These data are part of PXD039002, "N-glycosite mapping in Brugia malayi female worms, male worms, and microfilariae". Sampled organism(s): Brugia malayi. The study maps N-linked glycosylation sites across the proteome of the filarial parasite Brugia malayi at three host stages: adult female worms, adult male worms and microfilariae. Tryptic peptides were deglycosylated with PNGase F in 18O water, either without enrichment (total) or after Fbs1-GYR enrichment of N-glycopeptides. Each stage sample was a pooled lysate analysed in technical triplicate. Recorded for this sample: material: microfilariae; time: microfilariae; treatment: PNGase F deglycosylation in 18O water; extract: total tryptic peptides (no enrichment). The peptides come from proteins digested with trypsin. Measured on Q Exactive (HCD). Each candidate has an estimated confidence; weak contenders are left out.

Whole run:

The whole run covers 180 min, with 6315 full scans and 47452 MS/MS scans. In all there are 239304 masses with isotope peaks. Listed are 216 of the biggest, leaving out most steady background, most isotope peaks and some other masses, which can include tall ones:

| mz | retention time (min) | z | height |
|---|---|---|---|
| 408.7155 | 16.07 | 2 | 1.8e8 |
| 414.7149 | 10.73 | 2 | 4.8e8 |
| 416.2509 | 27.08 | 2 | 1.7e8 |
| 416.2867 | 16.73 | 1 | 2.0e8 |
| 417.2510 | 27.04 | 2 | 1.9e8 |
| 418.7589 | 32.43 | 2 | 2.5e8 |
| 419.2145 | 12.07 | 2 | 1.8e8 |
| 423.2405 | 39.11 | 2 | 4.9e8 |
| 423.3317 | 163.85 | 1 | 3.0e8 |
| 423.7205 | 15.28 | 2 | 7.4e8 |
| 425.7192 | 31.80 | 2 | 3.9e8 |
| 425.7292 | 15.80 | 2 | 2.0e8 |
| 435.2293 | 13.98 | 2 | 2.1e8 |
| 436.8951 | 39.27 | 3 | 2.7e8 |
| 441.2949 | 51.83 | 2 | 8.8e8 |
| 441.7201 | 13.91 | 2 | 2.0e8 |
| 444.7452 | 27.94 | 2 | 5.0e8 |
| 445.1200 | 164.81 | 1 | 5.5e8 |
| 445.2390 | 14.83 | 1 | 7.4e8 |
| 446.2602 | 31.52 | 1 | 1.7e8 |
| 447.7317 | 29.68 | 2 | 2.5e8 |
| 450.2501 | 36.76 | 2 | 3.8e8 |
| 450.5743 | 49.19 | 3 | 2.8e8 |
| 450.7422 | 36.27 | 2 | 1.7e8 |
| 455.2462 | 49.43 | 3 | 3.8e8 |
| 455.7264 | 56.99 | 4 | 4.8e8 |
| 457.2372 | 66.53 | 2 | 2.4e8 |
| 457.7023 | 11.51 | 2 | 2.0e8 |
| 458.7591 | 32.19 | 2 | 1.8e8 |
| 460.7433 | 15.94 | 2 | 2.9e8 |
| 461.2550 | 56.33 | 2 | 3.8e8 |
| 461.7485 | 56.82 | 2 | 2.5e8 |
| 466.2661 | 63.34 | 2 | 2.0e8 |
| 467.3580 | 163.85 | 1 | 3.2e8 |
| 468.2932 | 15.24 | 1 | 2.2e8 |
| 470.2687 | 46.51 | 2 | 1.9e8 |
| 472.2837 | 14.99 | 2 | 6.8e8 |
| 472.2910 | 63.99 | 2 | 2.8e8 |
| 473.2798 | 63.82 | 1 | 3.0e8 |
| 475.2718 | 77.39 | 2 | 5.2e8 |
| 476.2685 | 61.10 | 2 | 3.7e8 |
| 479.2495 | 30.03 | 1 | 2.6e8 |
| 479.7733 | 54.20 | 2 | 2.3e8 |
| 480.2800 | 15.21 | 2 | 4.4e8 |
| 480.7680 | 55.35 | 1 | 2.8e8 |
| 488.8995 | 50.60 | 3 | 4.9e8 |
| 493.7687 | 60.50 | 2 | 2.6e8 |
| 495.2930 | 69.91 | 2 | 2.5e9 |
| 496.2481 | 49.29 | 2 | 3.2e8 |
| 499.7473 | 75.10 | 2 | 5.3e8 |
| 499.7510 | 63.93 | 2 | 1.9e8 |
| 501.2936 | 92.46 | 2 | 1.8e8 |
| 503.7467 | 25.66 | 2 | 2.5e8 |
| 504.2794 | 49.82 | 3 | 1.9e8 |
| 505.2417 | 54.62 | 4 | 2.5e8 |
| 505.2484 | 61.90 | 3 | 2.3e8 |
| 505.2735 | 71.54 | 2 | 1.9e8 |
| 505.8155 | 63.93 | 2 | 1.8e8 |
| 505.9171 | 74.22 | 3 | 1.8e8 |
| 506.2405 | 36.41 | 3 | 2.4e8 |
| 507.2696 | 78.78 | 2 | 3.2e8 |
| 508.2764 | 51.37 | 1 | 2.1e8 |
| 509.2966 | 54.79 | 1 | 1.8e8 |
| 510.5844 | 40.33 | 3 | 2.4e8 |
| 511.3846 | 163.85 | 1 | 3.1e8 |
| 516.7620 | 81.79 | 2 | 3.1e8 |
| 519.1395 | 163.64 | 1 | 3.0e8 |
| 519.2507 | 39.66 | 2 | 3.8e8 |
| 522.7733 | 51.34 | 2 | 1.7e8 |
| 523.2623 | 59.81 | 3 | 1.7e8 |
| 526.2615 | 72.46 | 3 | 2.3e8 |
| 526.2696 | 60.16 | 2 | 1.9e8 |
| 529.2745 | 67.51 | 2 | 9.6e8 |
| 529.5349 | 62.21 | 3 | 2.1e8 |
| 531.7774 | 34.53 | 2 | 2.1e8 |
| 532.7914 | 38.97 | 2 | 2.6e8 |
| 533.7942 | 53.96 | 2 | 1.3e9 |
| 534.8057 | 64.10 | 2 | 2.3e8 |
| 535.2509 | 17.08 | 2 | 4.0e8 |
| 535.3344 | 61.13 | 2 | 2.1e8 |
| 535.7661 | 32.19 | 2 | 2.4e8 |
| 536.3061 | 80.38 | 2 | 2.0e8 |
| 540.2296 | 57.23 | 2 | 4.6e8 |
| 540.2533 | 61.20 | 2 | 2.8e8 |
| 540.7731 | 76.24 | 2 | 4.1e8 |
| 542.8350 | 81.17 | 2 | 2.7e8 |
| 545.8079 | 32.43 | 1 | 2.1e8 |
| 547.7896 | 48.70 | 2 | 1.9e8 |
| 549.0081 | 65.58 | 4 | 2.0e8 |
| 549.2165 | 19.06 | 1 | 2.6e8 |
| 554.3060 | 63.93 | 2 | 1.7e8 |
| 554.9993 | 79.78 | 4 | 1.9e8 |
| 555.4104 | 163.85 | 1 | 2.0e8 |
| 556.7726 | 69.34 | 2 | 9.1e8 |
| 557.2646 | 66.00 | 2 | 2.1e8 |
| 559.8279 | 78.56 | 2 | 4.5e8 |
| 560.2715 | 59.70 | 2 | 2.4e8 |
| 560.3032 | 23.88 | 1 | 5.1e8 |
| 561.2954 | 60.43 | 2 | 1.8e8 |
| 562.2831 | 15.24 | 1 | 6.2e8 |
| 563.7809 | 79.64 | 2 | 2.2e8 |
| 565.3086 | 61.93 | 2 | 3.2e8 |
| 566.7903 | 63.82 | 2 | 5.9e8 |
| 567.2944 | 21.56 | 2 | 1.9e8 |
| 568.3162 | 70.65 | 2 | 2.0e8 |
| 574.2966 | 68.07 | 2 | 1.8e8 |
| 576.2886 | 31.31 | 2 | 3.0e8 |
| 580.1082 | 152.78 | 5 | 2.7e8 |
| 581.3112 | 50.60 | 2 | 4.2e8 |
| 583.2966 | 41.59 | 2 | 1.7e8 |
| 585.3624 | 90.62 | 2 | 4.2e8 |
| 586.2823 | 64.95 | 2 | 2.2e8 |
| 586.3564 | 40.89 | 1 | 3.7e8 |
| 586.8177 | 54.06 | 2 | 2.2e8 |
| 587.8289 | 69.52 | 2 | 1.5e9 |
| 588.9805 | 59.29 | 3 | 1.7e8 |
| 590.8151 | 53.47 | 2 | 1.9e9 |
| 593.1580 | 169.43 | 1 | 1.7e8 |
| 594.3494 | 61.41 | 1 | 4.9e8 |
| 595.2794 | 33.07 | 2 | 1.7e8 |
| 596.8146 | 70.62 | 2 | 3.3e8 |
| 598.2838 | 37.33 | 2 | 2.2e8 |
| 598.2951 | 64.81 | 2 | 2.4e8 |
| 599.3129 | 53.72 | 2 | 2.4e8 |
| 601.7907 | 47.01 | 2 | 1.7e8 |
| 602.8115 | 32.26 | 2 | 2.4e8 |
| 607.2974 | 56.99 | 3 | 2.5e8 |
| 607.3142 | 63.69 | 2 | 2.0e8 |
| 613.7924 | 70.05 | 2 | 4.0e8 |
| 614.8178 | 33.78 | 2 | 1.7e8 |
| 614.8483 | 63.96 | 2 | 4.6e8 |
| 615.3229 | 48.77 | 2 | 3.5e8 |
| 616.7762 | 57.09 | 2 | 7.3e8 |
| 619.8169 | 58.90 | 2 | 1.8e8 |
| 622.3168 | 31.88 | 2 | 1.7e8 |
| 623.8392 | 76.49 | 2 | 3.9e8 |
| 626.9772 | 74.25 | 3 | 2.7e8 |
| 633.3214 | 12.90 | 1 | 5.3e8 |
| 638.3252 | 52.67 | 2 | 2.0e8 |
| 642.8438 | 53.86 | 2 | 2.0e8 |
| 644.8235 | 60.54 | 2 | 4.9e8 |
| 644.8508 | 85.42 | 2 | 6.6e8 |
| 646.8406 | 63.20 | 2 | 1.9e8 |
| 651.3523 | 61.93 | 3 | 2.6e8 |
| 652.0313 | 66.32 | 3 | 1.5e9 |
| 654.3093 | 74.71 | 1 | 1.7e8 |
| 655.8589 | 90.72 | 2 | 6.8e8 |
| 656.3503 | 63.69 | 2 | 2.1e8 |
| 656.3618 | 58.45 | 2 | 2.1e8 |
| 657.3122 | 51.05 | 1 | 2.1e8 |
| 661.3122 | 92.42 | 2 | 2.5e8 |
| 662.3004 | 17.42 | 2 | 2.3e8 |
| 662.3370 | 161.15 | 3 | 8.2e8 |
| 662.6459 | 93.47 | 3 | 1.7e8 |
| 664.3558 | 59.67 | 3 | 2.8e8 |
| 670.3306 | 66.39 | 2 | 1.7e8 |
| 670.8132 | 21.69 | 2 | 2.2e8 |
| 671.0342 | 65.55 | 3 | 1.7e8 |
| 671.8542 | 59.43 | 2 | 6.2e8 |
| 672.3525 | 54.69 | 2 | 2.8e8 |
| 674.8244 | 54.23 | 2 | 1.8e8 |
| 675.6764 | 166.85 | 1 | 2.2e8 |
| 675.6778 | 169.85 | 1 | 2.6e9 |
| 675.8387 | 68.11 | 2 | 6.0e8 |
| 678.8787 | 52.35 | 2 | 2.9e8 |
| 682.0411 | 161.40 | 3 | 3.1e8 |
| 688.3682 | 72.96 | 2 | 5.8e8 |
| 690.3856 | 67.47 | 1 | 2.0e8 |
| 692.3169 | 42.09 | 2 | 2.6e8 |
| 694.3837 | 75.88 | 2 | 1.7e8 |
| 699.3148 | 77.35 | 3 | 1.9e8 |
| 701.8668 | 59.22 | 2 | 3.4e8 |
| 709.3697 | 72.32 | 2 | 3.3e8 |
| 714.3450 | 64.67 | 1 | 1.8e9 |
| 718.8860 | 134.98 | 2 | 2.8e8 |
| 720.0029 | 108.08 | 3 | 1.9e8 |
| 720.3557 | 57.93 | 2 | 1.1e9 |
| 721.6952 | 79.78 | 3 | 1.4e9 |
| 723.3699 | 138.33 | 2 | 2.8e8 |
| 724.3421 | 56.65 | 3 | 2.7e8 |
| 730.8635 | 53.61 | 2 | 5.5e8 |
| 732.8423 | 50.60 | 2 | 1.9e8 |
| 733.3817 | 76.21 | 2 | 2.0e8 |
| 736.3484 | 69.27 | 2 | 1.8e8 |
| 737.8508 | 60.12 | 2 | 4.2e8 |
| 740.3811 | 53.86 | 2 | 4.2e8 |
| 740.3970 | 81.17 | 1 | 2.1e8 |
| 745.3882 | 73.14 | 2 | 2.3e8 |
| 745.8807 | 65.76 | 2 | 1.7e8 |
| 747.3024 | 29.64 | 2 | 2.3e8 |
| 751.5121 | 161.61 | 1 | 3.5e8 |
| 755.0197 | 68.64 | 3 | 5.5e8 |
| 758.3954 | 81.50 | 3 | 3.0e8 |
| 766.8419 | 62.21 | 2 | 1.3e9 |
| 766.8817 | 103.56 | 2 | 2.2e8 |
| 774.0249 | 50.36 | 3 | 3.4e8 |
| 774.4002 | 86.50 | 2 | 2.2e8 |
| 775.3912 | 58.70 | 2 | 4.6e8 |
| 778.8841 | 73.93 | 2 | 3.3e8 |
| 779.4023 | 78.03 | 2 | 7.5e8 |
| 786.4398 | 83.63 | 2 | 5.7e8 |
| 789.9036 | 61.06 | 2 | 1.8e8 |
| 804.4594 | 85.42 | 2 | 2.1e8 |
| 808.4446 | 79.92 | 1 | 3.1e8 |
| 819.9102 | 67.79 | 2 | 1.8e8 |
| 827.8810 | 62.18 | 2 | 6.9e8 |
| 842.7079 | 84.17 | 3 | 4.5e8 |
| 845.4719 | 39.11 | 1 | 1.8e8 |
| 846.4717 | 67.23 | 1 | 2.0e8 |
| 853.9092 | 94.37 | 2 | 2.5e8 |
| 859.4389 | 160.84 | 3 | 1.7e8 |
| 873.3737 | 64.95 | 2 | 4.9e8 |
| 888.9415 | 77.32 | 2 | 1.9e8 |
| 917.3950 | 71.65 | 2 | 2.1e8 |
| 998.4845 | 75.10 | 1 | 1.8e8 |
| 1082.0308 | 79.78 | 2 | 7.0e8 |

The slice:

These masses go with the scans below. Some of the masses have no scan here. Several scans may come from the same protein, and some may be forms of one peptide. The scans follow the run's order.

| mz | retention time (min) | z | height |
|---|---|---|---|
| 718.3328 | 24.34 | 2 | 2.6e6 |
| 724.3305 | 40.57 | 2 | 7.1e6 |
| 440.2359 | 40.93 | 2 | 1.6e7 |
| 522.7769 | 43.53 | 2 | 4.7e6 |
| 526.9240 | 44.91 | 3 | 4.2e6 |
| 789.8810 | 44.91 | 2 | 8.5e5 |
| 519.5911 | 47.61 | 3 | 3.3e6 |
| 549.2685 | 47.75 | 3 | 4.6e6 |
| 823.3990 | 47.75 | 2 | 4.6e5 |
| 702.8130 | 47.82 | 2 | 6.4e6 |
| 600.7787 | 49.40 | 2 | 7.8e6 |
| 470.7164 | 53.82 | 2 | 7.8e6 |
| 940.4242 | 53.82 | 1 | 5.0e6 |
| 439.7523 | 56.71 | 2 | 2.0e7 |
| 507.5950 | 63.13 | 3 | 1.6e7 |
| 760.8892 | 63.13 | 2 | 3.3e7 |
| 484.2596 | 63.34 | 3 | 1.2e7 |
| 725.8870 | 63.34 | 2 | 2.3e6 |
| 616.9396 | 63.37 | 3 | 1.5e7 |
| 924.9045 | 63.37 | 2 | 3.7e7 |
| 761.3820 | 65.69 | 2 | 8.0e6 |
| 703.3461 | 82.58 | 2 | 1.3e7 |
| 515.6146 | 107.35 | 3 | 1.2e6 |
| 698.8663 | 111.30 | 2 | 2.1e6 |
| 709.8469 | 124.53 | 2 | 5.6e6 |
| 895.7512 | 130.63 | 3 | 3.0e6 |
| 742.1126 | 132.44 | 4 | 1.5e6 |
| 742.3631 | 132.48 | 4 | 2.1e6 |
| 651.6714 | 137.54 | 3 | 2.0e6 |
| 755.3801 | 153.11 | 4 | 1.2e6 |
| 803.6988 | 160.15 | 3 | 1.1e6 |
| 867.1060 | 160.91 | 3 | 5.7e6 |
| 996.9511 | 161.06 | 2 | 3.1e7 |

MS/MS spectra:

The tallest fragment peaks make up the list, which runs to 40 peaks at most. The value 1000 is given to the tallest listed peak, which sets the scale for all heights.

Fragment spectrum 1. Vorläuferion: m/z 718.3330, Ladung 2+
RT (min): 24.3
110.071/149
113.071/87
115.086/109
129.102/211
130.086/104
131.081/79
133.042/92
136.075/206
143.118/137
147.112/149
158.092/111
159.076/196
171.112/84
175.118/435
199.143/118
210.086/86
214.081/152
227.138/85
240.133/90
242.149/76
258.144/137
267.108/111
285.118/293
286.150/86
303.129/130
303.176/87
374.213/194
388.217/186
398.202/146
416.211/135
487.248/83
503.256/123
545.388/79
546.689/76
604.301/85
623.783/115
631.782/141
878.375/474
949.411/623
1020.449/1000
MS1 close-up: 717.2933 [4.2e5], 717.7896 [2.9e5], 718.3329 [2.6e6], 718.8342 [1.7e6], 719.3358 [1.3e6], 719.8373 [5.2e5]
Sequences that fit:
* ASSGIAAC[Carbamidomethyl]NTEAQR: 99%
Annotated peaks: a(2) = 131.081 | immonium C(cam) = 133.042 | GI-CO internal = 143.118 | y(1)-NH3 = 158.092 | b(2) = 159.076 | GI internal = 171.112 | y(1) = 175.118 | SGI-H2O internal = 240.133 | GIA internal = 242.149 | SGI internal = 258.144 | b(4)-H2O = 285.118 | y(2)-NH3 = 286.150 | b(4) = 303.129 | y(2) = 303.176 | y(3) = 374.213 | a(5) = 388.217 | b(5)-H2O = 398.202 | b(5) = 416.211 | b(6) = 487.248 | y(4) = 503.256 | y(5) = 604.301 | y(7) = 878.375 | y(8) = 949.411 | y(9) = 1020.449

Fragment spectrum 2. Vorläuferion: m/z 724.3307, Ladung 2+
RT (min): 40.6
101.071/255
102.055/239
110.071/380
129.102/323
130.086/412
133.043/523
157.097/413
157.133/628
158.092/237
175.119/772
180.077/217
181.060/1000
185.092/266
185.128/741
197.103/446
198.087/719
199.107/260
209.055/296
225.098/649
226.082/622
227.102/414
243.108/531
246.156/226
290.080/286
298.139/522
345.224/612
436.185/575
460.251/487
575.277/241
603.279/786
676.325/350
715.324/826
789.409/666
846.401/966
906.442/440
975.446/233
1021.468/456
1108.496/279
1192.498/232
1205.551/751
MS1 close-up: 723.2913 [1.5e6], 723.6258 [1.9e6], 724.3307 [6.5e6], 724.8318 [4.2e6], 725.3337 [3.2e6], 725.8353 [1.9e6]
Sequences that fit:
* LAAGC[Carbamidomethyl]EPEAIC[Carbamidomethyl]EK: 90%
Annotated peaks: immonium E = 102.055 | y(1)-H2O = 129.102 | y(1)-NH3 = 130.086 | immonium C(cam) = 133.043 | a(2) = 157.133 | b(2) = 185.128 | PEA internal = 298.139 | y(3) = 436.185 | y(5)-NH3 = 603.279 | precursor-H2O++ = 715.324 | y(7) = 846.401 | y(8) = 975.446 | y(10) = 1192.498

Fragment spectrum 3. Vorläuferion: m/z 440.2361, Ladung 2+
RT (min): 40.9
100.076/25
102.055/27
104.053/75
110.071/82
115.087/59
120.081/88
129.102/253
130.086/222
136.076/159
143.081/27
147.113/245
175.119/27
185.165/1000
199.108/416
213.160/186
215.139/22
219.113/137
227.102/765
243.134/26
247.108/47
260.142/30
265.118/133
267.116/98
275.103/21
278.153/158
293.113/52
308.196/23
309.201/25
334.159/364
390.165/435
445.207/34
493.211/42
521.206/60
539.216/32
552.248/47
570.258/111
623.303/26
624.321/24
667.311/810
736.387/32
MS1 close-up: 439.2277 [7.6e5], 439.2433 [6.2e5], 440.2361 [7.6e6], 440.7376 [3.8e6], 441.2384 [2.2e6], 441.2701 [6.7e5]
Sequences that fit:
* LVPEYMK: 60%
* something else: 40%
Annotated peaks: immonium E = 102.055 | immonium M = 104.053 | y(1)-H2O = 129.102 | y(1)-NH3 = 130.086 | immonium Y = 136.076 | y(1) = 147.113 | a(2) = 185.165 | PE-CO internal = 199.108 | b(2) = 213.160 | PE internal = 227.102 | y(2)-H2O = 260.142 | EY-CO internal = 265.118 | EY-H2O internal = 275.103 | y(2) = 278.153 | EY internal = 293.113 | y(5)++ = 334.159 | PEY internal = 390.165 | PEYM internal = 521.206 | y(4)-H2O = 552.248 | y(4) = 570.258 | y(5) = 667.311

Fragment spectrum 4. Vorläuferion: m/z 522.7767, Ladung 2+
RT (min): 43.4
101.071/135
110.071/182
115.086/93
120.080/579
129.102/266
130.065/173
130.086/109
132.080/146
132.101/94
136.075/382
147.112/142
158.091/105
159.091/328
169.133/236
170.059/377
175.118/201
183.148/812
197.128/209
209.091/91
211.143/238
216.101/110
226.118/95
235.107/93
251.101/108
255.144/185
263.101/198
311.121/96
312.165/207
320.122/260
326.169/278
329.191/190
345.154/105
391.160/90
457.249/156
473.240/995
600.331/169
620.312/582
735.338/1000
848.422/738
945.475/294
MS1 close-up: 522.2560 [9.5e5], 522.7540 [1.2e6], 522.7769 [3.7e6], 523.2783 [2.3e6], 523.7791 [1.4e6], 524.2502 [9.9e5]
Sequences that fit:
* VPLDYQGPR: 99%
Annotated peaks: immonium Q = 101.071 | immonium Y = 136.075 | y(1)-NH3 = 158.091 | a(2) = 169.133 | y(1) = 175.118 | PL-CO internal = 183.148 | b(2) = 197.128 | PL internal = 211.143 | y(2)-NH3 = 255.144 | y(3)-NH3 = 312.165 | PLD internal = 326.169 | y(3) = 329.191 | y(4) = 457.249 | y(8)++ = 473.240 | y(5) = 620.312 | y(6) = 735.338 | y(7) = 848.422 | y(8) = 945.475

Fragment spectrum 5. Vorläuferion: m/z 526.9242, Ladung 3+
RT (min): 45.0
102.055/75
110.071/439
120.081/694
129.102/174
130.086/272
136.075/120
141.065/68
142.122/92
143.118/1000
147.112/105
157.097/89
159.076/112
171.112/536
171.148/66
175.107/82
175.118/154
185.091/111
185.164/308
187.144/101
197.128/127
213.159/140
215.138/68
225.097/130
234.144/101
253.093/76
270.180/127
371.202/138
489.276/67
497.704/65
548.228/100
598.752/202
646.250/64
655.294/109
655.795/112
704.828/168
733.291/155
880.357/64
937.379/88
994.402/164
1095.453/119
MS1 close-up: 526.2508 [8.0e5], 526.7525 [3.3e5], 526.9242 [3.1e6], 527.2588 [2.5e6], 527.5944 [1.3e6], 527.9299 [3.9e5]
Sequences that fit:
* AVVLTTGGFSC[Carbamidomethyl]DHSK: 99%
Annotated peaks: immonium H = 110.071 | immonium F = 120.081 | y(1)-H2O = 129.102 | y(1)-NH3 = 130.086 | TG-H2O internal = 141.065 | a(2) = 143.118 | y(1) = 147.112 | TG internal = 159.076 | b(2) = 171.112 | VL-CO internal = 185.164 | LT-CO internal = 187.144 | LT-H2O internal = 197.128 | VL internal = 213.159 | LT internal = 215.138 | HS internal = 225.097 | y(2) = 234.144 | DH internal = 253.093 | b(3) = 270.180 | y(3) = 371.202 | y(9)++ = 497.704 | y(10)++ = 548.228 | y(11)++ = 598.752 | y(12)++ = 655.294 | y(12)++ iso1 = 655.795 | y(13)++ = 704.828 | y(6) = 733.291 | y(7) = 880.357 | y(8) = 937.379 | y(9) = 994.402 | y(10) = 1095.453

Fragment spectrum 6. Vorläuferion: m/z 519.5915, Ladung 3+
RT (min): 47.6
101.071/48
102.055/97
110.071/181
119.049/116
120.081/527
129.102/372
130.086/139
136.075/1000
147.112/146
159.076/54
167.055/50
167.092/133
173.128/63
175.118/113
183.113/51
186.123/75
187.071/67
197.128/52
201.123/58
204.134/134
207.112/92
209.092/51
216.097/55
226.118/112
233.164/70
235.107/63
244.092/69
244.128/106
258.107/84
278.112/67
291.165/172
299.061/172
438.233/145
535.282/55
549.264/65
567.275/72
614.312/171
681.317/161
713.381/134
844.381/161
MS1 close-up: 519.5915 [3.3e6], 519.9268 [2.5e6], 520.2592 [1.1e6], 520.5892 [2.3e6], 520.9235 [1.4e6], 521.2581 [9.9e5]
Sequences that fit:
* IDKDAAVYNEFSGK: 99%
Annotated peaks: immonium E = 102.055 | immonium F = 120.081 | y(1)-H2O = 129.102 | y(1)-NH3 = 130.086 | immonium Y = 136.075 | y(1) = 147.112 | DA-CO internal = 159.076 | y(2)-H2O = 186.123 | DA internal = 187.071 | a(2) = 201.123 | y(2) = 204.134 | FS-CO internal = 207.112 | NE-CO internal = 216.097 | FS internal = 235.107 | NE internal = 244.092 | DK internal = 244.128 | DAA internal = 258.107 | YN internal = 278.112 | y(3) = 291.165 | y(4) = 438.233 | y(5)-H2O = 549.264 | y(5) = 567.275 | b(6) = 614.312 | y(6) = 681.317 | b(7) = 713.381 | y(7) = 844.381

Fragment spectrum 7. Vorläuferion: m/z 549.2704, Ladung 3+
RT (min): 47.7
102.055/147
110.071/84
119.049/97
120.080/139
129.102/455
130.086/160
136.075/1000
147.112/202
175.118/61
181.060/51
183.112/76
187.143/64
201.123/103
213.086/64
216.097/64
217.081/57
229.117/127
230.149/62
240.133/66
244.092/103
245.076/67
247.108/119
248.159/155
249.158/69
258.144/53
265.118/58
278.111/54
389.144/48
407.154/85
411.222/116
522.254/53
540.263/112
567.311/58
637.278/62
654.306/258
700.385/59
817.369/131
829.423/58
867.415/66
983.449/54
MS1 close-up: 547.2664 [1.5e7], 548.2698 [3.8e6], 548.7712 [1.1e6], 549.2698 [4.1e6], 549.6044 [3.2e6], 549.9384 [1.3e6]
Sequences that fit:
* LKETLDEYNEYTK: 99%
Annotated peaks: immonium E = 102.055 | y(1)-H2O = 129.102 | y(1)-NH3 = 130.086 | immonium Y = 136.075 | y(1) = 147.112 | LD-CO internal = 201.123 | NE-CO internal = 216.097 | DE-CO internal = 217.081 | LD internal = 229.117 | y(2)-H2O = 230.149 | KE-H2O internal = 240.133 | NE internal = 244.092 | DE internal = 245.076 | YT-H2O internal = 247.108 | y(2) = 248.159 | KE internal = 258.144 | YT internal = 265.118 | YN internal = 278.111 | EYN-H2O internal = 389.144 | EYN internal = 407.154 | y(3) = 411.222 | y(4)-H2O = 522.254 | y(4) = 540.263 | y(5)-NH3 = 637.278 | y(5) = 654.306 | b(6) = 700.385 | y(6) = 817.369 | b(7) = 829.423

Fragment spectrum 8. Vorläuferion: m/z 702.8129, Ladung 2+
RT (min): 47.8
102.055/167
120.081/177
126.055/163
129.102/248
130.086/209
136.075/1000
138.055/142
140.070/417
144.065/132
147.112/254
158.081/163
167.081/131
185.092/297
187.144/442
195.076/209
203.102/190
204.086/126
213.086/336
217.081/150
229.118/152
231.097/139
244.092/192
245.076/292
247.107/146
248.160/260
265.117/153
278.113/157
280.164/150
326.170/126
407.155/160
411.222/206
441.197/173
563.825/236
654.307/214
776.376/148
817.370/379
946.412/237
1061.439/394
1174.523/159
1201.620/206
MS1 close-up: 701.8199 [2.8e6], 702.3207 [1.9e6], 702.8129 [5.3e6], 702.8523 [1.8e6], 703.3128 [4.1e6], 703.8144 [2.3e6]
Relative to scan 7, this peptide measures about 241.18 Da lighter. The peaks in common include that scan's y(1), y(2), y(3), y(5) and y(6).
Sequences that fit:
* ETLDEYNEYTK: 99%
Annotated peaks: a(1) = 102.055 | y(1)-H2O = 129.102 | y(1)-NH3 = 130.086 | immonium Y = 136.075 | y(1) = 147.112 | a(2) = 203.102 | b(2)-H2O = 213.086 | DE-CO internal = 217.081 | LD internal = 229.118 | b(2) = 231.097 | NE internal = 244.092 | DE internal = 245.076 | YT-H2O internal = 247.107 | y(2) = 248.160 | YT internal = 265.117 | YN internal = 278.113 | b(3)-H2O = 326.170 | EYN internal = 407.155 | y(3) = 411.222 | b(4)-H2O = 441.197 | y(5) = 654.307 | y(6) = 817.370 | y(7) = 946.412 | y(8) = 1061.439 | y(9) = 1174.523

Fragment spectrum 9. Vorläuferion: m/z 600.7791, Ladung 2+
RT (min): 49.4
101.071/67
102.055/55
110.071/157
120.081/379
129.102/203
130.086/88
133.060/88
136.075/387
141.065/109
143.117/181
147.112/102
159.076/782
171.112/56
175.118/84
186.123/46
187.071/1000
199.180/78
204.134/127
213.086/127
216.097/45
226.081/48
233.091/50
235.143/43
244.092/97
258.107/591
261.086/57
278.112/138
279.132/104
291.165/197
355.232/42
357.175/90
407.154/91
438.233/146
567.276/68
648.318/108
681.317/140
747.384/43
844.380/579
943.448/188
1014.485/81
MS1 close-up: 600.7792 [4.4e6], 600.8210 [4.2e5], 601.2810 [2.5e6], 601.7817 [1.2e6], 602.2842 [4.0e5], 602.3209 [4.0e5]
Relative to scan 6, the neutral mass is about 356.21 Da lighter. The peaks in common include scan 6's y(1), y(2), y(3), y(4), y(5), y(6) and y(7). Moved by the same mass: that scan's b(6) to 258.107 (b(3) here), b(7) to 357.175 (b(4) here).
Sequences that fit:
* DAAVYNEFSGK: 99%
Annotated peaks: immonium E = 102.055 | immonium F = 120.081 | y(1)-H2O = 129.102 | y(1)-NH3 = 130.086 | immonium Y = 136.075 | AV-CO internal = 143.117 | y(1) = 147.112 | a(2) = 159.076 | AV internal = 171.112 | y(2)-H2O = 186.123 | b(2) = 187.071 | y(2) = 204.134 | NE-CO internal = 216.097 | NE-H2O internal = 226.081 | NE internal = 244.092 | b(3) = 258.107 | YN internal = 278.112 | y(3) = 291.165 | b(4) = 357.175 | YNE internal = 407.154 | y(4) = 438.233 | y(5) = 567.276 | y(6) = 681.317 | y(7) = 844.380 | y(8) = 943.448 | y(9) = 1014.485

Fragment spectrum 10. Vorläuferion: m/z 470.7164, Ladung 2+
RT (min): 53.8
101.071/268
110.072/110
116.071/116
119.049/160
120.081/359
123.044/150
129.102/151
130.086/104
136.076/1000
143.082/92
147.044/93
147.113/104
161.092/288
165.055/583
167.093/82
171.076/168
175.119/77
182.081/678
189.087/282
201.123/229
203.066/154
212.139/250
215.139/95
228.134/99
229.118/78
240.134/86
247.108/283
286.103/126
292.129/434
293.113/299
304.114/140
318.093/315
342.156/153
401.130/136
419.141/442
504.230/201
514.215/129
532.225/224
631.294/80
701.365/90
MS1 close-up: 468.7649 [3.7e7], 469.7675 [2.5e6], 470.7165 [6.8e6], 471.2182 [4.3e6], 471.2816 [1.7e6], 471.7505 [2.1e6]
Sequences that fit:
* TSDDIVQY: 99%
Annotated peaks: immonium Q = 101.071 | immonium Y = 136.076 | a(2) = 161.092 | b(2)-H2O = 171.076 | y(1) = 182.081 | b(2) = 189.087 | DI-CO internal = 201.123 | SD internal = 203.066 | VQ internal = 228.134 | DI internal = 229.118 | b(3)-H2O = 286.103 | y(2)-H2O = 292.129 | y(2)-NH3 = 293.113 | b(3) = 304.114 | SDD internal = 318.093 | b(4)-H2O = 401.130 | b(4) = 419.141 | a(5) = 504.230 | b(5)-H2O = 514.215 | b(5) = 532.225 | b(6) = 631.294

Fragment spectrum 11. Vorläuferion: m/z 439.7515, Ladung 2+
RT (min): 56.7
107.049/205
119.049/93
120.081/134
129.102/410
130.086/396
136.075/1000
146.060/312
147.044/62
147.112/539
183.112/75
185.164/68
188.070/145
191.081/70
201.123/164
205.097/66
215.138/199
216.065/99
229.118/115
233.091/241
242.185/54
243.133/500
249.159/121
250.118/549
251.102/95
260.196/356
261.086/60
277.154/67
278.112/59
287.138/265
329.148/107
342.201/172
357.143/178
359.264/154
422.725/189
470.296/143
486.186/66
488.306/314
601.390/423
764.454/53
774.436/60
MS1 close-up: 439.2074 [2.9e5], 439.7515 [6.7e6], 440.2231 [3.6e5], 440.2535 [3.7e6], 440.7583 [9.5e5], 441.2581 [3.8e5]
Sequences that fit:
* NYLEVLK: 99%
Annotated peaks: y(1)-H2O = 129.102 | y(1)-NH3 = 130.086 | immonium Y = 136.075 | y(1) = 147.112 | EV-CO internal = 201.123 | LE-CO internal = 215.138 | EV internal = 229.118 | y(2)-H2O = 242.185 | LE internal = 243.133 | YL-CO internal = 249.159 | a(2) = 250.118 | y(2) = 260.196 | b(2)-NH3 = 261.086 | YL internal = 277.154 | b(2) = 278.112 | LEV internal = 342.201 | y(3) = 359.264 | y(4)-H2O = 470.296 | y(4) = 488.306 | y(5) = 601.390 | y(6) = 764.454

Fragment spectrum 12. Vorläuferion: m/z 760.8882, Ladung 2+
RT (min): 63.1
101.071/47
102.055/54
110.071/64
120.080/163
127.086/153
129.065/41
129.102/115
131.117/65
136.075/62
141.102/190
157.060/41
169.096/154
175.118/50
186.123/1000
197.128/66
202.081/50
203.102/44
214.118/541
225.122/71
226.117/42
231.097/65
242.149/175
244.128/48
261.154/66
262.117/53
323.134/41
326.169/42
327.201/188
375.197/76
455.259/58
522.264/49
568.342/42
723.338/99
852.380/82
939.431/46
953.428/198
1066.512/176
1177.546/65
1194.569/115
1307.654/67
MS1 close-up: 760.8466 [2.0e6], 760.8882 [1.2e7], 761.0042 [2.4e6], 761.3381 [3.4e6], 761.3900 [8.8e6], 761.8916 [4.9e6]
Sequences that fit:
* NVIQLTESNFNNK: 99%
Annotated peaks: immonium Q = 101.071 | immonium E = 102.055 | immonium F = 120.080 | y(1)-H2O = 129.102 | a(2) = 186.123 | SN internal = 202.081 | TE-CO internal = 203.102 | b(2) = 214.118 | TE internal = 231.097 | IQ internal = 242.149 | y(2)-NH3 = 244.128 | y(2) = 261.154 | NF internal = 262.117 | b(3) = 327.201 | y(3) = 375.197 | b(4) = 455.259 | y(4) = 522.264 | b(5) = 568.342 | y(6) = 723.338 | y(7) = 852.380 | y(8) = 953.428 | y(9) = 1066.512 | y(10)-NH3 = 1177.546 | y(10) = 1194.569 | y(11) = 1307.654

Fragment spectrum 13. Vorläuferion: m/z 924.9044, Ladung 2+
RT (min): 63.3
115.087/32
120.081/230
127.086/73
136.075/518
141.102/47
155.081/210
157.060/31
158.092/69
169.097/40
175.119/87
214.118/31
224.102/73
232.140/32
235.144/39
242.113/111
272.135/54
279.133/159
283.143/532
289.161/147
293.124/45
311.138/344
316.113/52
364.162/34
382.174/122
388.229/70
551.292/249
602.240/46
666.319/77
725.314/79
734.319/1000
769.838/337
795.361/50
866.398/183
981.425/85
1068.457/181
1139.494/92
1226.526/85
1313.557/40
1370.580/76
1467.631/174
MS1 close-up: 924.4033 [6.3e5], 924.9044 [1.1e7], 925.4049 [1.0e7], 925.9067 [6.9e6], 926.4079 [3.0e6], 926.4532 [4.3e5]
Sequences that fit:
* YFAPGSSASDAEDYVGGR: 99%
Annotated peaks: immonium F = 120.081 | PG-CO internal = 127.086 | immonium Y = 136.075 | AP-CO internal = 141.102 | PG internal = 155.081 | y(1)-NH3 = 158.092 | AP internal = 169.097 | y(1) = 175.119 | VGG internal = 214.118 | PGS-H2O internal = 224.102 | y(2) = 232.140 | PGS internal = 242.113 | y(3)-NH3 = 272.135 | a(2) = 283.143 | y(3) = 289.161 | b(2) = 311.138 | DAE internal = 316.113 | b(3)-H2O = 364.162 | b(3) = 382.174 | y(4) = 388.229 | y(5) = 551.292 | y(6) = 666.319 | y(15)-H2O++ = 725.314 | y(15)++ = 734.319 | y(16)++ = 769.838 | y(7) = 795.361 | y(8) = 866.398 | y(9) = 981.425 | y(10) = 1068.457 | y(11) = 1139.494 | y(12) = 1226.526 | y(13) = 1313.557 | y(14) = 1370.580 | y(15) = 1467.631

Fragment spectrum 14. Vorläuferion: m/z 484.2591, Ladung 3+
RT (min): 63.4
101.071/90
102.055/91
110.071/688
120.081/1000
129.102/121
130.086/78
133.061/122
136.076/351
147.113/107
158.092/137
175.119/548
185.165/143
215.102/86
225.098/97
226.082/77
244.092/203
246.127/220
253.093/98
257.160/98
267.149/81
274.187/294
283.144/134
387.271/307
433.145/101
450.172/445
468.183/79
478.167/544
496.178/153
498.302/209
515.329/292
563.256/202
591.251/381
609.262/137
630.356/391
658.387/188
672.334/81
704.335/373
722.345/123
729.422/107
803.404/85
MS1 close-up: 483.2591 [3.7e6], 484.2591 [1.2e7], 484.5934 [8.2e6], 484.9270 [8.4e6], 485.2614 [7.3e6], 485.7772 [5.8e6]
Sequences that fit:
* ENDHILVDQLVR: 99%
Annotated peaks: immonium Q = 101.071 | a(1) = 102.055 | immonium H = 110.071 | y(1)-NH3 = 158.092 | y(1) = 175.119 | VD internal = 215.102 | DH-CO internal = 225.098 | b(2)-H2O = 226.082 | b(2) = 244.092 | DH internal = 253.093 | y(2)-NH3 = 257.160 | y(2) = 274.187 | y(3) = 387.271 | a(4) = 468.183 | b(4)-H2O = 478.167 | b(4) = 496.178 | y(4)-NH3 = 498.302 | y(4) = 515.329 | b(5)-H2O = 591.251 | b(5) = 609.262 | y(5) = 630.356 | b(6)-H2O = 704.335 | b(6) = 722.345 | y(6) = 729.422 | b(7)-H2O = 803.404

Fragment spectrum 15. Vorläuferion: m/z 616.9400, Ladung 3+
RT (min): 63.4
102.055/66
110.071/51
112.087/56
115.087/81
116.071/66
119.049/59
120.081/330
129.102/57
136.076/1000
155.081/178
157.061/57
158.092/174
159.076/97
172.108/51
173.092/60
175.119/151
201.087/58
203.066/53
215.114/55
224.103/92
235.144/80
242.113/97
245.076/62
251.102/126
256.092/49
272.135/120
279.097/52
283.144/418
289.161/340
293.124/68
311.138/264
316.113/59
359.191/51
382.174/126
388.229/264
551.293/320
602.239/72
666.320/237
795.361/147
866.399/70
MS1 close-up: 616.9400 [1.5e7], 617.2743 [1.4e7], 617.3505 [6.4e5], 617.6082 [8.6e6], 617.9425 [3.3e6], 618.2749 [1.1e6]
Same neutral mass as scan 13, in a different charge state and at about the same time. Recurring here: scan 13's b(3), y(1), y(3), y(4), y(5), y(6), y(7) and y(8).
Sequences that fit:
* YFAPGSSASDAEDYVGGR: 99%
Annotated peaks: immonium E = 102.055 | immonium R-NH3 = 112.087 | immonium F = 120.081 | immonium Y = 136.076 | PG internal = 155.081 | y(1)-NH3 = 158.092 | SA internal = 159.076 | AE-CO internal = 173.092 | y(1) = 175.119 | AE internal = 201.087 | SD internal = 203.066 | y(2)-NH3 = 215.114 | PGS-H2O internal = 224.103 | PGS internal = 242.113 | ED internal = 245.076 | DY-CO internal = 251.102 | y(3)-NH3 = 272.135 | DY internal = 279.097 | a(2) = 283.144 | y(3) = 289.161 | b(2) = 311.138 | DAE internal = 316.113 | b(3) = 382.174 | y(4) = 388.229 | y(5) = 551.293 | y(6) = 666.320 | y(7) = 795.361 | y(8) = 866.399

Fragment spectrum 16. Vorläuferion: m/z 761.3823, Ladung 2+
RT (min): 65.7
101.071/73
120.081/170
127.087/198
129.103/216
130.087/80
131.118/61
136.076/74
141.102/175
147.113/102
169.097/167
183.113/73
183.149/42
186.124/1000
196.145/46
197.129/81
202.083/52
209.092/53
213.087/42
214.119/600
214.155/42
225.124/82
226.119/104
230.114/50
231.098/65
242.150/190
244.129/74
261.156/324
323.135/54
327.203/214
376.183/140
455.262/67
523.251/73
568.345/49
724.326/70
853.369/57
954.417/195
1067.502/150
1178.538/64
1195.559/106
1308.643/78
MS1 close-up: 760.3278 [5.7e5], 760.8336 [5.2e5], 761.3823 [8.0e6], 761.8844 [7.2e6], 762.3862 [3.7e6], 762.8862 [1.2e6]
Relative to scan 12, the neutral mass is about 0.99 Da heavier. Shared peaks include that scan's b(2), b(3), b(4), b(5) and y(2). Shifted by that mass: that scan's y(3) to 376.183, y(4) to 523.251, y(6) to 724.326, y(7) to 853.369, y(8) to 954.417.
Sequences that fit:
* NVIQLTESNFN[Deamidated]NK: 98%
Annotated peaks: immonium Q = 101.071 | immonium F = 120.081 | y(1)-H2O = 129.103 | y(1)-NH3 = 130.087 | y(1) = 147.113 | a(2) = 186.124 | SN internal = 202.083 | TE-H2O internal = 213.087 | b(2) = 214.119 | IQ-CO internal = 214.155 | TE internal = 231.098 | IQ internal = 242.150 | y(2)-NH3 = 244.129 | y(2) = 261.156 | b(3) = 327.203 | y(3) = 376.183 | b(4) = 455.262 | y(4) = 523.251 | b(5) = 568.345 | y(6) = 724.326 | y(7) = 853.369 | y(8) = 954.417 | y(9) = 1067.502 | y(10)-NH3 = 1178.538 | y(10) = 1195.559 | y(11) = 1308.643

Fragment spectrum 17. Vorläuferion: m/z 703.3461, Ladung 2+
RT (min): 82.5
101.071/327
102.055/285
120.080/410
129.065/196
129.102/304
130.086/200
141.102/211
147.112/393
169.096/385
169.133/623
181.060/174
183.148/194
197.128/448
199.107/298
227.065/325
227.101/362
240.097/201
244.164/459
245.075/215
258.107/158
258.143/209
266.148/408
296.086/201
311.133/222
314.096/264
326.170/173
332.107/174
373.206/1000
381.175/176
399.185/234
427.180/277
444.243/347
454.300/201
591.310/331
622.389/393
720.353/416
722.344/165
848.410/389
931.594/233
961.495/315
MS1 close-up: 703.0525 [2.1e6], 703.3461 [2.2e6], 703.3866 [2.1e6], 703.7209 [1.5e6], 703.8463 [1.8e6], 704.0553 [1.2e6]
Sequences that fit:
* EDSLLQEFAPEK: 99%
Annotated peaks: immonium Q = 101.071 | a(1) = 102.055 | immonium F = 120.080 | y(1)-H2O = 129.102 | y(1)-NH3 = 130.086 | AP-CO internal = 141.102 | y(1) = 147.112 | AP internal = 169.096 | PE-CO internal = 199.107 | b(2)-H2O = 227.065 | PE internal = 227.101 | QE-H2O internal = 240.097 | b(2) = 245.075 | QE internal = 258.107 | y(2)-H2O = 258.143 | b(3)-H2O = 314.096 | b(3) = 332.107 | y(3) = 373.206 | b(4)-H2O = 427.180 | y(4) = 444.243 | y(5) = 591.310 | y(6) = 720.353 | y(7) = 848.410 | y(8) = 961.495

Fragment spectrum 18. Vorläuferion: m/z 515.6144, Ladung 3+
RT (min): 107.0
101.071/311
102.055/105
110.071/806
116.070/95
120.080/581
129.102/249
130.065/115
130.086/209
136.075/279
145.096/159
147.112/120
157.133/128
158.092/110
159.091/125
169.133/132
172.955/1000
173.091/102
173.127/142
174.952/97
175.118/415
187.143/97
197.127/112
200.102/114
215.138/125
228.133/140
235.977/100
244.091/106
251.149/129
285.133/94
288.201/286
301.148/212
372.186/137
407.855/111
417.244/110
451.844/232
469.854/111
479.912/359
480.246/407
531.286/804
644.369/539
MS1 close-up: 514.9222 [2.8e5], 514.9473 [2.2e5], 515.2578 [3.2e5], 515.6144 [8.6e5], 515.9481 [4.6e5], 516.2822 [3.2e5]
Sequences that fit:
* TAQAITDSLINELR: 99%
Annotated peaks: immonium Q = 101.071 | immonium E = 102.055 | a(2) = 145.096 | y(1)-NH3 = 158.092 | b(2) = 173.091 | y(1) = 175.118 | y(2) = 288.201 | b(3) = 301.148 | b(4) = 372.186 | y(3) = 417.244 | y(4) = 531.286 | y(5) = 644.369

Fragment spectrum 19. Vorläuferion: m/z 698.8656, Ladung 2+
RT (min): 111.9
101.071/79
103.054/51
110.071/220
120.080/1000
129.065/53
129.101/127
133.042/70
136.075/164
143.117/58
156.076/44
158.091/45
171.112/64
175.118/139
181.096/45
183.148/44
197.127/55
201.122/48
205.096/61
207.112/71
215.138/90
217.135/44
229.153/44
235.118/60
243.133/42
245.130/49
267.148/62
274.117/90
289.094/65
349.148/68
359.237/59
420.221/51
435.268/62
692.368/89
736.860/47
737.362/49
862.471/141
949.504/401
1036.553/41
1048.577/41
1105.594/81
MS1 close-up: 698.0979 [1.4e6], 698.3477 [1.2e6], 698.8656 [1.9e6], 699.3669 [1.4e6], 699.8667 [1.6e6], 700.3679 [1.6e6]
Sequences that fit:
* GSFGVSGIQEFLR: 99%
Annotated peaks: immonium Q = 101.071 | immonium F = 120.080 | GI-CO internal = 143.117 | y(1)-NH3 = 158.091 | GI internal = 171.112 | y(1) = 175.118 | FG internal = 205.096 | b(3)-H2O = 274.117 | b(4) = 349.148 | y(3) = 435.268 | y(5) = 692.368 | y(7) = 862.471 | y(8) = 949.504 | y(9) = 1048.577 | y(10) = 1105.594

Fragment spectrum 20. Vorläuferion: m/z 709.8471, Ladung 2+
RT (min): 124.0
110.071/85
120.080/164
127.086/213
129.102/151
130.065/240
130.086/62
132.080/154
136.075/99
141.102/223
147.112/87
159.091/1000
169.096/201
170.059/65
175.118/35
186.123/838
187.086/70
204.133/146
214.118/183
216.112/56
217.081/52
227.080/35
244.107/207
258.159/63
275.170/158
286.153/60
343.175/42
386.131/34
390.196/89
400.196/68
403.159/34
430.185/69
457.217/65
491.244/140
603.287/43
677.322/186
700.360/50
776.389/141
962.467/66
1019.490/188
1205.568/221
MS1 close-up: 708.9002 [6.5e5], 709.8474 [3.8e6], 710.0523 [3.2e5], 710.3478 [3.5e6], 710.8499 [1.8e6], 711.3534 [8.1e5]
Sequences that fit:
* NVWGWVWTDAGK: 99%
Annotated peaks: y(1)-H2O = 129.102 | y(1)-NH3 = 130.086 | y(1) = 147.112 | immonium W = 159.091 | a(2) = 186.123 | y(2) = 204.133 | b(2) = 214.118 | WG-CO internal = 216.112 | TD internal = 217.081 | WG internal = 244.107 | VW-CO internal = 258.159 | y(3) = 275.170 | VW internal = 286.153 | VWG internal = 343.175 | y(4) = 390.196 | b(3) = 400.196 | WTD internal = 403.159 | WGW internal = 430.185 | b(4) = 457.217 | y(5) = 491.244 | y(10)++ = 603.287 | y(6) = 677.322 | y(7) = 776.389 | y(8) = 962.467 | y(9) = 1019.490 | y(10) = 1205.568

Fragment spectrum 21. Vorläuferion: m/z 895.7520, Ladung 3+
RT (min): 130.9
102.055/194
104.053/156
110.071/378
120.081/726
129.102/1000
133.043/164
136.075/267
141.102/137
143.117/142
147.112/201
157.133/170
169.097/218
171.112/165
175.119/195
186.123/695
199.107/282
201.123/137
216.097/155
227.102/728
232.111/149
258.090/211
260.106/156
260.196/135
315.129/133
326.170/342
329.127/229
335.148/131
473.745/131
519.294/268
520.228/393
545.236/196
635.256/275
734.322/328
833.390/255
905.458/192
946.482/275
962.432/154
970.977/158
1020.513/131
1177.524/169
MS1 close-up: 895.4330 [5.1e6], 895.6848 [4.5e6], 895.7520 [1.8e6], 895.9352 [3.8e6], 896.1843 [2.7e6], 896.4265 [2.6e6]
Sequences that fit:
* VAENMPEPEVVEAISQEVVDNAC[Carbamidomethyl]R: 90%
Annotated peaks: immonium E = 102.055 | immonium M = 104.053 | immonium C(cam) = 133.043 | a(2) = 143.117 | b(2) = 171.112 | y(1) = 175.119 | AEN internal = 315.129 | PEV internal = 326.170 | y(2) = 335.148 | y(4) = 520.228 | b(5) = 545.236 | y(5) = 635.256 | y(6) = 734.322 | y(7) = 833.390 | y(8) = 962.432 | y(10) = 1177.524

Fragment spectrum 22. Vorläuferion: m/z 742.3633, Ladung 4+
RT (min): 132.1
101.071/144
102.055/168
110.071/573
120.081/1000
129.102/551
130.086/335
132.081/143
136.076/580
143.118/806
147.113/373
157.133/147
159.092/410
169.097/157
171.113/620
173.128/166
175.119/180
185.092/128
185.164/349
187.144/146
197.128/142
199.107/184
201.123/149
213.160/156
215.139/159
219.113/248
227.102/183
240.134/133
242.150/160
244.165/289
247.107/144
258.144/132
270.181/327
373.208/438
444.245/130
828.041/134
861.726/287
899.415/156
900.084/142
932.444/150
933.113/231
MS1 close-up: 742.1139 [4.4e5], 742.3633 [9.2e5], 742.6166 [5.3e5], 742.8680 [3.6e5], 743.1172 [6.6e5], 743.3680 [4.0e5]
Sequences that fit:
* AVVLTTGGFSC[Carbamidomethyl]DHSKEDSLLQEFAPEK via the M+1 peak: 90%
Annotated peaks: immonium Q = 101.071 | immonium E = 102.055 | immonium H = 110.071 | immonium F = 120.081 | y(1)-H2O = 129.102 | y(1)-NH3 = 130.086 | a(2) = 143.118 | y(1) = 147.113 | AP internal = 169.097 | b(2) = 171.113 | SL-CO internal = 173.128 | VL-CO internal = 185.164 | LT-CO internal = 187.144 | LT-H2O internal = 197.128 | PE-CO internal = 199.107 | SL internal = 201.123 | VL internal = 213.160 | LT internal = 215.139 | FA internal = 219.113 | PE internal = 227.102 | LQ internal = 242.150 | y(2)-H2O = 258.144 | b(3) = 270.181 | y(3) = 373.208 | y(4) = 444.245 | y(22)+++ = 828.041 | y(23)+++ = 861.726 | y(24)+++ = 899.415 | y(25)+++ = 932.444

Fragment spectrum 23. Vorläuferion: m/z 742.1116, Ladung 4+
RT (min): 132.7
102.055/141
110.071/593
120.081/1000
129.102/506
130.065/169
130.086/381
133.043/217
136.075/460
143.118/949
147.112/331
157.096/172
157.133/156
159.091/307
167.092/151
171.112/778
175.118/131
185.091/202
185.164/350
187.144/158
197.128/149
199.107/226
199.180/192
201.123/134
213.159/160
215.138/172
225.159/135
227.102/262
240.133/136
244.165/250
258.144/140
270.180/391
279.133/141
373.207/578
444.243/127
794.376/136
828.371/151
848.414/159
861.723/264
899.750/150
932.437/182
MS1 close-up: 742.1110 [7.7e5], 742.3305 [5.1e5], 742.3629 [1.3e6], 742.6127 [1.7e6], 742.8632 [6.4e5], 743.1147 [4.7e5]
Against scan 5, this peptide measures about 1386.67 Da heavier. Shared peaks include that scan's b(2), b(3) and y(1).
Sequences that fit:
* AVVLTTGGFSC[Carbamidomethyl]DHSKEDSLLQEFAPEK: 90%
Annotated peaks: immonium E = 102.055 | immonium H = 110.071 | immonium F = 120.081 | y(1)-H2O = 129.102 | y(1)-NH3 = 130.086 | immonium C(cam) = 133.043 | a(2) = 143.118 | y(1) = 147.112 | b(2) = 171.112 | VL-CO internal = 185.164 | LT-CO internal = 187.144 | LT-H2O internal = 197.128 | PE-CO internal = 199.107 | SL internal = 201.123 | VL internal = 213.159 | LT internal = 215.138 | PE internal = 227.102 | y(2)-H2O = 258.144 | b(3) = 270.180 | y(3) = 373.207 | y(4) = 444.243 | y(7) = 848.414 | y(23)+++ = 861.723 | y(25)+++ = 932.437

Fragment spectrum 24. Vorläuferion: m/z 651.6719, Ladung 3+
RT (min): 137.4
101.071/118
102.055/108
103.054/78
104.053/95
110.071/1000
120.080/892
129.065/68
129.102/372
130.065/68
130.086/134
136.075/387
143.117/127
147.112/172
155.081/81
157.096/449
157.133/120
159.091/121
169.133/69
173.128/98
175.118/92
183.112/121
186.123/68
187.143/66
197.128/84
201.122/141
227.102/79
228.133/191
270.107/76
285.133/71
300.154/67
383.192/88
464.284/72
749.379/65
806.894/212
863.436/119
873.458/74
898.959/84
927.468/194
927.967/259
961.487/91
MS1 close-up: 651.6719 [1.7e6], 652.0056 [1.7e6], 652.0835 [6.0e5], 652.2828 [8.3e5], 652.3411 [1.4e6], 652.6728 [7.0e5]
Sequences that fit:
* VGALDATVHQAMASHFGIK: 90%
Annotated peaks: immonium Q = 101.071 | immonium M = 104.053 | immonium H = 110.071 | immonium F = 120.080 | GA internal = 129.065 | a(2) = 129.102 | y(1)-NH3 = 130.086 | y(1) = 147.112 | b(2) = 157.096 | TV-CO internal = 173.128 | TV-H2O internal = 183.112 | TV internal = 201.122 | b(3) = 228.133 | HF internal = 285.133 | ALD internal = 300.154 | y(4) = 464.284 | y(14)++ = 749.379 | y(15)++ = 806.894 | y(16)++ = 863.436 | y(17)++ = 898.959 | y(18)++ = 927.468 | y(18)++ iso1 = 927.967 | y(9) = 961.487

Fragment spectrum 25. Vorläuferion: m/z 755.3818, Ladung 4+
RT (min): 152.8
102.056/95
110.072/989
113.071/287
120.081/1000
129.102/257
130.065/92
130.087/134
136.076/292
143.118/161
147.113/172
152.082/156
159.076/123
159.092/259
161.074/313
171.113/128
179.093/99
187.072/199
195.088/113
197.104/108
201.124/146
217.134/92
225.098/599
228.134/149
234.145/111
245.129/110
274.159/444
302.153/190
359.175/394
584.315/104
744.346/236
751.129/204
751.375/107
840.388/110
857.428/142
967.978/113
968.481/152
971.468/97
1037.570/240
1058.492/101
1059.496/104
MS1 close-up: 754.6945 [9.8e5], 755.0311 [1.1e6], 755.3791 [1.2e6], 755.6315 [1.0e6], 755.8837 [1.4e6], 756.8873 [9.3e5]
Sequences that fit:
* HSPTAVQFLIDHGVN[Deamidated]LSDINLC[Carbamidomethyl]GGHSVK via the M+2 peak: 40%
* HSPTAVQ[Deamidated]FLIDHGVNLSDINLC[Carbamidomethyl]GGHSVK via the M+2 peak: 10%
* HSPTAVQFLIDHGVNLSDINLC[Carbamidomethyl]GGHSVK via the M+3 peak: 5%
* something else: 45%
Annotated peaks (top candidate): immonium H = 110.072 | immonium F = 120.081 | y(1)-H2O = 129.102 | y(1)-NH3 = 130.087 | AV-CO internal = 143.118 | y(1) = 147.113 | AV internal = 171.113 | HG internal = 195.088 | a(2) = 197.104 | LS internal = 201.124 | b(2) = 225.098 | VQ internal = 228.134 | y(6) = 584.315 | y(7) = 744.346 | y(8) = 857.428 | y(9) = 971.468

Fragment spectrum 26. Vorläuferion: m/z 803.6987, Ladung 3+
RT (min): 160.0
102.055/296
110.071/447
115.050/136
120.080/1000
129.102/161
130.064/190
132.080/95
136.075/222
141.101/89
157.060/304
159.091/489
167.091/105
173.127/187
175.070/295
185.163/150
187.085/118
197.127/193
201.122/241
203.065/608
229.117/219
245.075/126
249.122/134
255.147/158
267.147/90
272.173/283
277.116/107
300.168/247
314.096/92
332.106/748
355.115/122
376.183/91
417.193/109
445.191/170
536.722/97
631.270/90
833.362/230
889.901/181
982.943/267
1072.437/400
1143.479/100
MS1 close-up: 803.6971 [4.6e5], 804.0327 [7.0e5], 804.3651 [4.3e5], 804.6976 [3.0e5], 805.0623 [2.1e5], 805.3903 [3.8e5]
Sequences that fit:
* SDEIWIVEFFAPWC[Carbamidomethyl]GHC[Carbamidomethyl]QK: 90%
Annotated peaks: immonium E = 102.055 | immonium H = 110.071 | immonium F = 120.080 | y(1)-H2O = 129.102 | immonium W = 159.091 | a(2) = 175.070 | VE-CO internal = 201.122 | b(2) = 203.065 | VE internal = 229.117 | DE internal = 245.075 | EF-CO internal = 249.122 | IW-CO internal = 272.173 | EF internal = 277.116 | IW internal = 300.168 | b(3)-H2O = 314.096 | b(3) = 332.106 | C[Carbamidomethyl]GH internal = 355.115 | VEF internal = 376.183 | a(4) = 417.193 | b(4) = 445.191 | y(8)++ = 536.722 | b(5) = 631.270 | y(13)++ = 833.362 | y(14)++ = 889.901 | y(15)++ = 982.943 | y(8) = 1072.437 | y(9) = 1143.479

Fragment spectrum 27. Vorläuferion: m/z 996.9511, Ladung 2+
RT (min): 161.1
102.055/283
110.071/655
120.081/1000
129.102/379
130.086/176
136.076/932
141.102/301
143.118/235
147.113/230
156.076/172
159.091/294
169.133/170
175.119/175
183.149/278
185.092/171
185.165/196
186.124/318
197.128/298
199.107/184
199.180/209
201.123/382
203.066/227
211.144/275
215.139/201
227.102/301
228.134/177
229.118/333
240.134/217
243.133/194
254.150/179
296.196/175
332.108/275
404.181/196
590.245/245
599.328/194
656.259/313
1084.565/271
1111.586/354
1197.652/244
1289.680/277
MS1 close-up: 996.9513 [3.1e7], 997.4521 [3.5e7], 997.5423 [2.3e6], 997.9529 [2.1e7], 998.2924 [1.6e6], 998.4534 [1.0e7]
Sequences that fit: unidentified

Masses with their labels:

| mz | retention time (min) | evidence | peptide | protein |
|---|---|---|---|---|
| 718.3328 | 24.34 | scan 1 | ASSGIAAC[Carbamidomethyl]NTEAQR | fumarate reductase (NADH) (A0A4E9EZ85) |
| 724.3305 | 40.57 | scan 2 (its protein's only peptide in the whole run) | LAAGC[Carbamidomethyl]EPEAIC[Carbamidomethyl]EK | bma-ppm-2 (rests on one peptide) |
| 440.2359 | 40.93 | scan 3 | LVPEYMK (uncertain) | bma-pdi-6, if the peptide is right |
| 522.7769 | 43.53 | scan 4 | VPLDYQGPR | bma-pdi-6 |
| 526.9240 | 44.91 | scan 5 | AVVLTTGGFSC[Carbamidomethyl]DHSK | fumarate reductase (NADH) (A0A4E9EZ85) |
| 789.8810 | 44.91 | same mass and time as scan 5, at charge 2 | AVVLTTGGFSC[Carbamidomethyl]DHSK | fumarate reductase (NADH) (A0A4E9EZ85) |
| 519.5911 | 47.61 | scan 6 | IDKDAAVYNEFSGK | fumarate reductase (NADH) (A0A4E9EZ85) |
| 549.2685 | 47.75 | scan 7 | LKETLDEYNEYTK | fumarate reductase (NADH) (A0A4E9EZ85) |
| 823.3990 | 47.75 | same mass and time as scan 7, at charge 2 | LKETLDEYNEYTK | fumarate reductase (NADH) (A0A4E9EZ85) |
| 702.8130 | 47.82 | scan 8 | ETLDEYNEYTK | fumarate reductase (NADH) (A0A4E9EZ85) |
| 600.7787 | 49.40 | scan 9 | DAAVYNEFSGK | fumarate reductase (NADH) (A0A4E9EZ85) |
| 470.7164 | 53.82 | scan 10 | TSDDIVQY | bma-pdi-6 |
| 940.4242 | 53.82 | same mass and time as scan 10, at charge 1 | TSDDIVQY | bma-pdi-6 |
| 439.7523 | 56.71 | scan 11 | NYLEVLK | bma-pdi-6 |
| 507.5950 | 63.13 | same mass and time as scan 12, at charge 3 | NVIQLTESNFNNK | bma-pdi-6 |
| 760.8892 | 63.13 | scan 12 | NVIQLTESNFNNK | bma-pdi-6 |
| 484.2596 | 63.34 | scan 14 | ENDHILVDQLVR | fumarate reductase (NADH) (A0A4E9EZ85) |
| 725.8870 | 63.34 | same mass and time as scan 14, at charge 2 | ENDHILVDQLVR | fumarate reductase (NADH) (A0A4E9EZ85) |
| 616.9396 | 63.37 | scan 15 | YFAPGSSASDAEDYVGGR | bma-pdi-6 |
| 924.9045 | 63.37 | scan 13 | YFAPGSSASDAEDYVGGR | bma-pdi-6 |
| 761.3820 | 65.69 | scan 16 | NVIQLTESNFN[Deamidated]NK | bma-pdi-6 |
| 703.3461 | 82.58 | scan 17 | EDSLLQEFAPEK | fumarate reductase (NADH) (A0A4E9EZ85) |
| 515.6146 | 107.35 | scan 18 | TAQAITDSLINELR | bma-pdi-6 |
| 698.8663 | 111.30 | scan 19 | GSFGVSGIQEFLR | bma-pdi-6 |
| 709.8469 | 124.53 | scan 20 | NVWGWVWTDAGK | bma-pdi-6 |
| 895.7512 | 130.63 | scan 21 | VAENMPEPEVVEAISQEVVDNAC[Carbamidomethyl]R | bma-pdi-6 |
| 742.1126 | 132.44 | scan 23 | AVVLTTGGFSC[Carbamidomethyl]DHSKEDSLLQEFAPEK | fumarate reductase (NADH) (A0A4E9EZ85) |
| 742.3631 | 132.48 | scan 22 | AVVLTTGGFSC[Carbamidomethyl]DHSKEDSLLQEFAPEK via the M+1 peak | fumarate reductase (NADH) (A0A4E9EZ85) |
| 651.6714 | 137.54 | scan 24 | VGALDATVHQAMASHFGIK | bma-pdi-6 |
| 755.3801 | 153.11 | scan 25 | HSPTAVQFLIDHGVN[Deamidated]LSDINLC[Carbamidomethyl]GGHSVK via the M+2 peak (only a guess) | fumarate reductase (NADH) (A0A4E9EZ85), if the peptide is right |
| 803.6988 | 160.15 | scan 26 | SDEIWIVEFFAPWC[Carbamidomethyl]GHC[Carbamidomethyl]QK | bma-pdi-6 |
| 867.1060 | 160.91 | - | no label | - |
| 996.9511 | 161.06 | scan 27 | no label | - |

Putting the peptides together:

- Scans 1, 5, 6, 7, 8, 9, 14, 17, 22 and 23: 9 peptides of fumarate reductase (NADH) (Bm4209, A0A4E9EZ85). These scans cover residues 80-93, 115-126, 246-272, 420-432 and 473-486 of its 543 residues. Scan 25 may belong here too.
- Scans 4, 10, 11, 12, 13, 15, 16, 18, 19, 20, 21, 24 and 26: 11 peptides of Protein disulfide-isomerase A6 homolog (bma-pdi-6, A0A0H5S7C9). These scans cover residues 22-34, 38-56, 106-128, 207-225, 232-257, 262-285, 308-314, 323-334 and 367-379 of its 435 residues. Scan 3 may belong here too.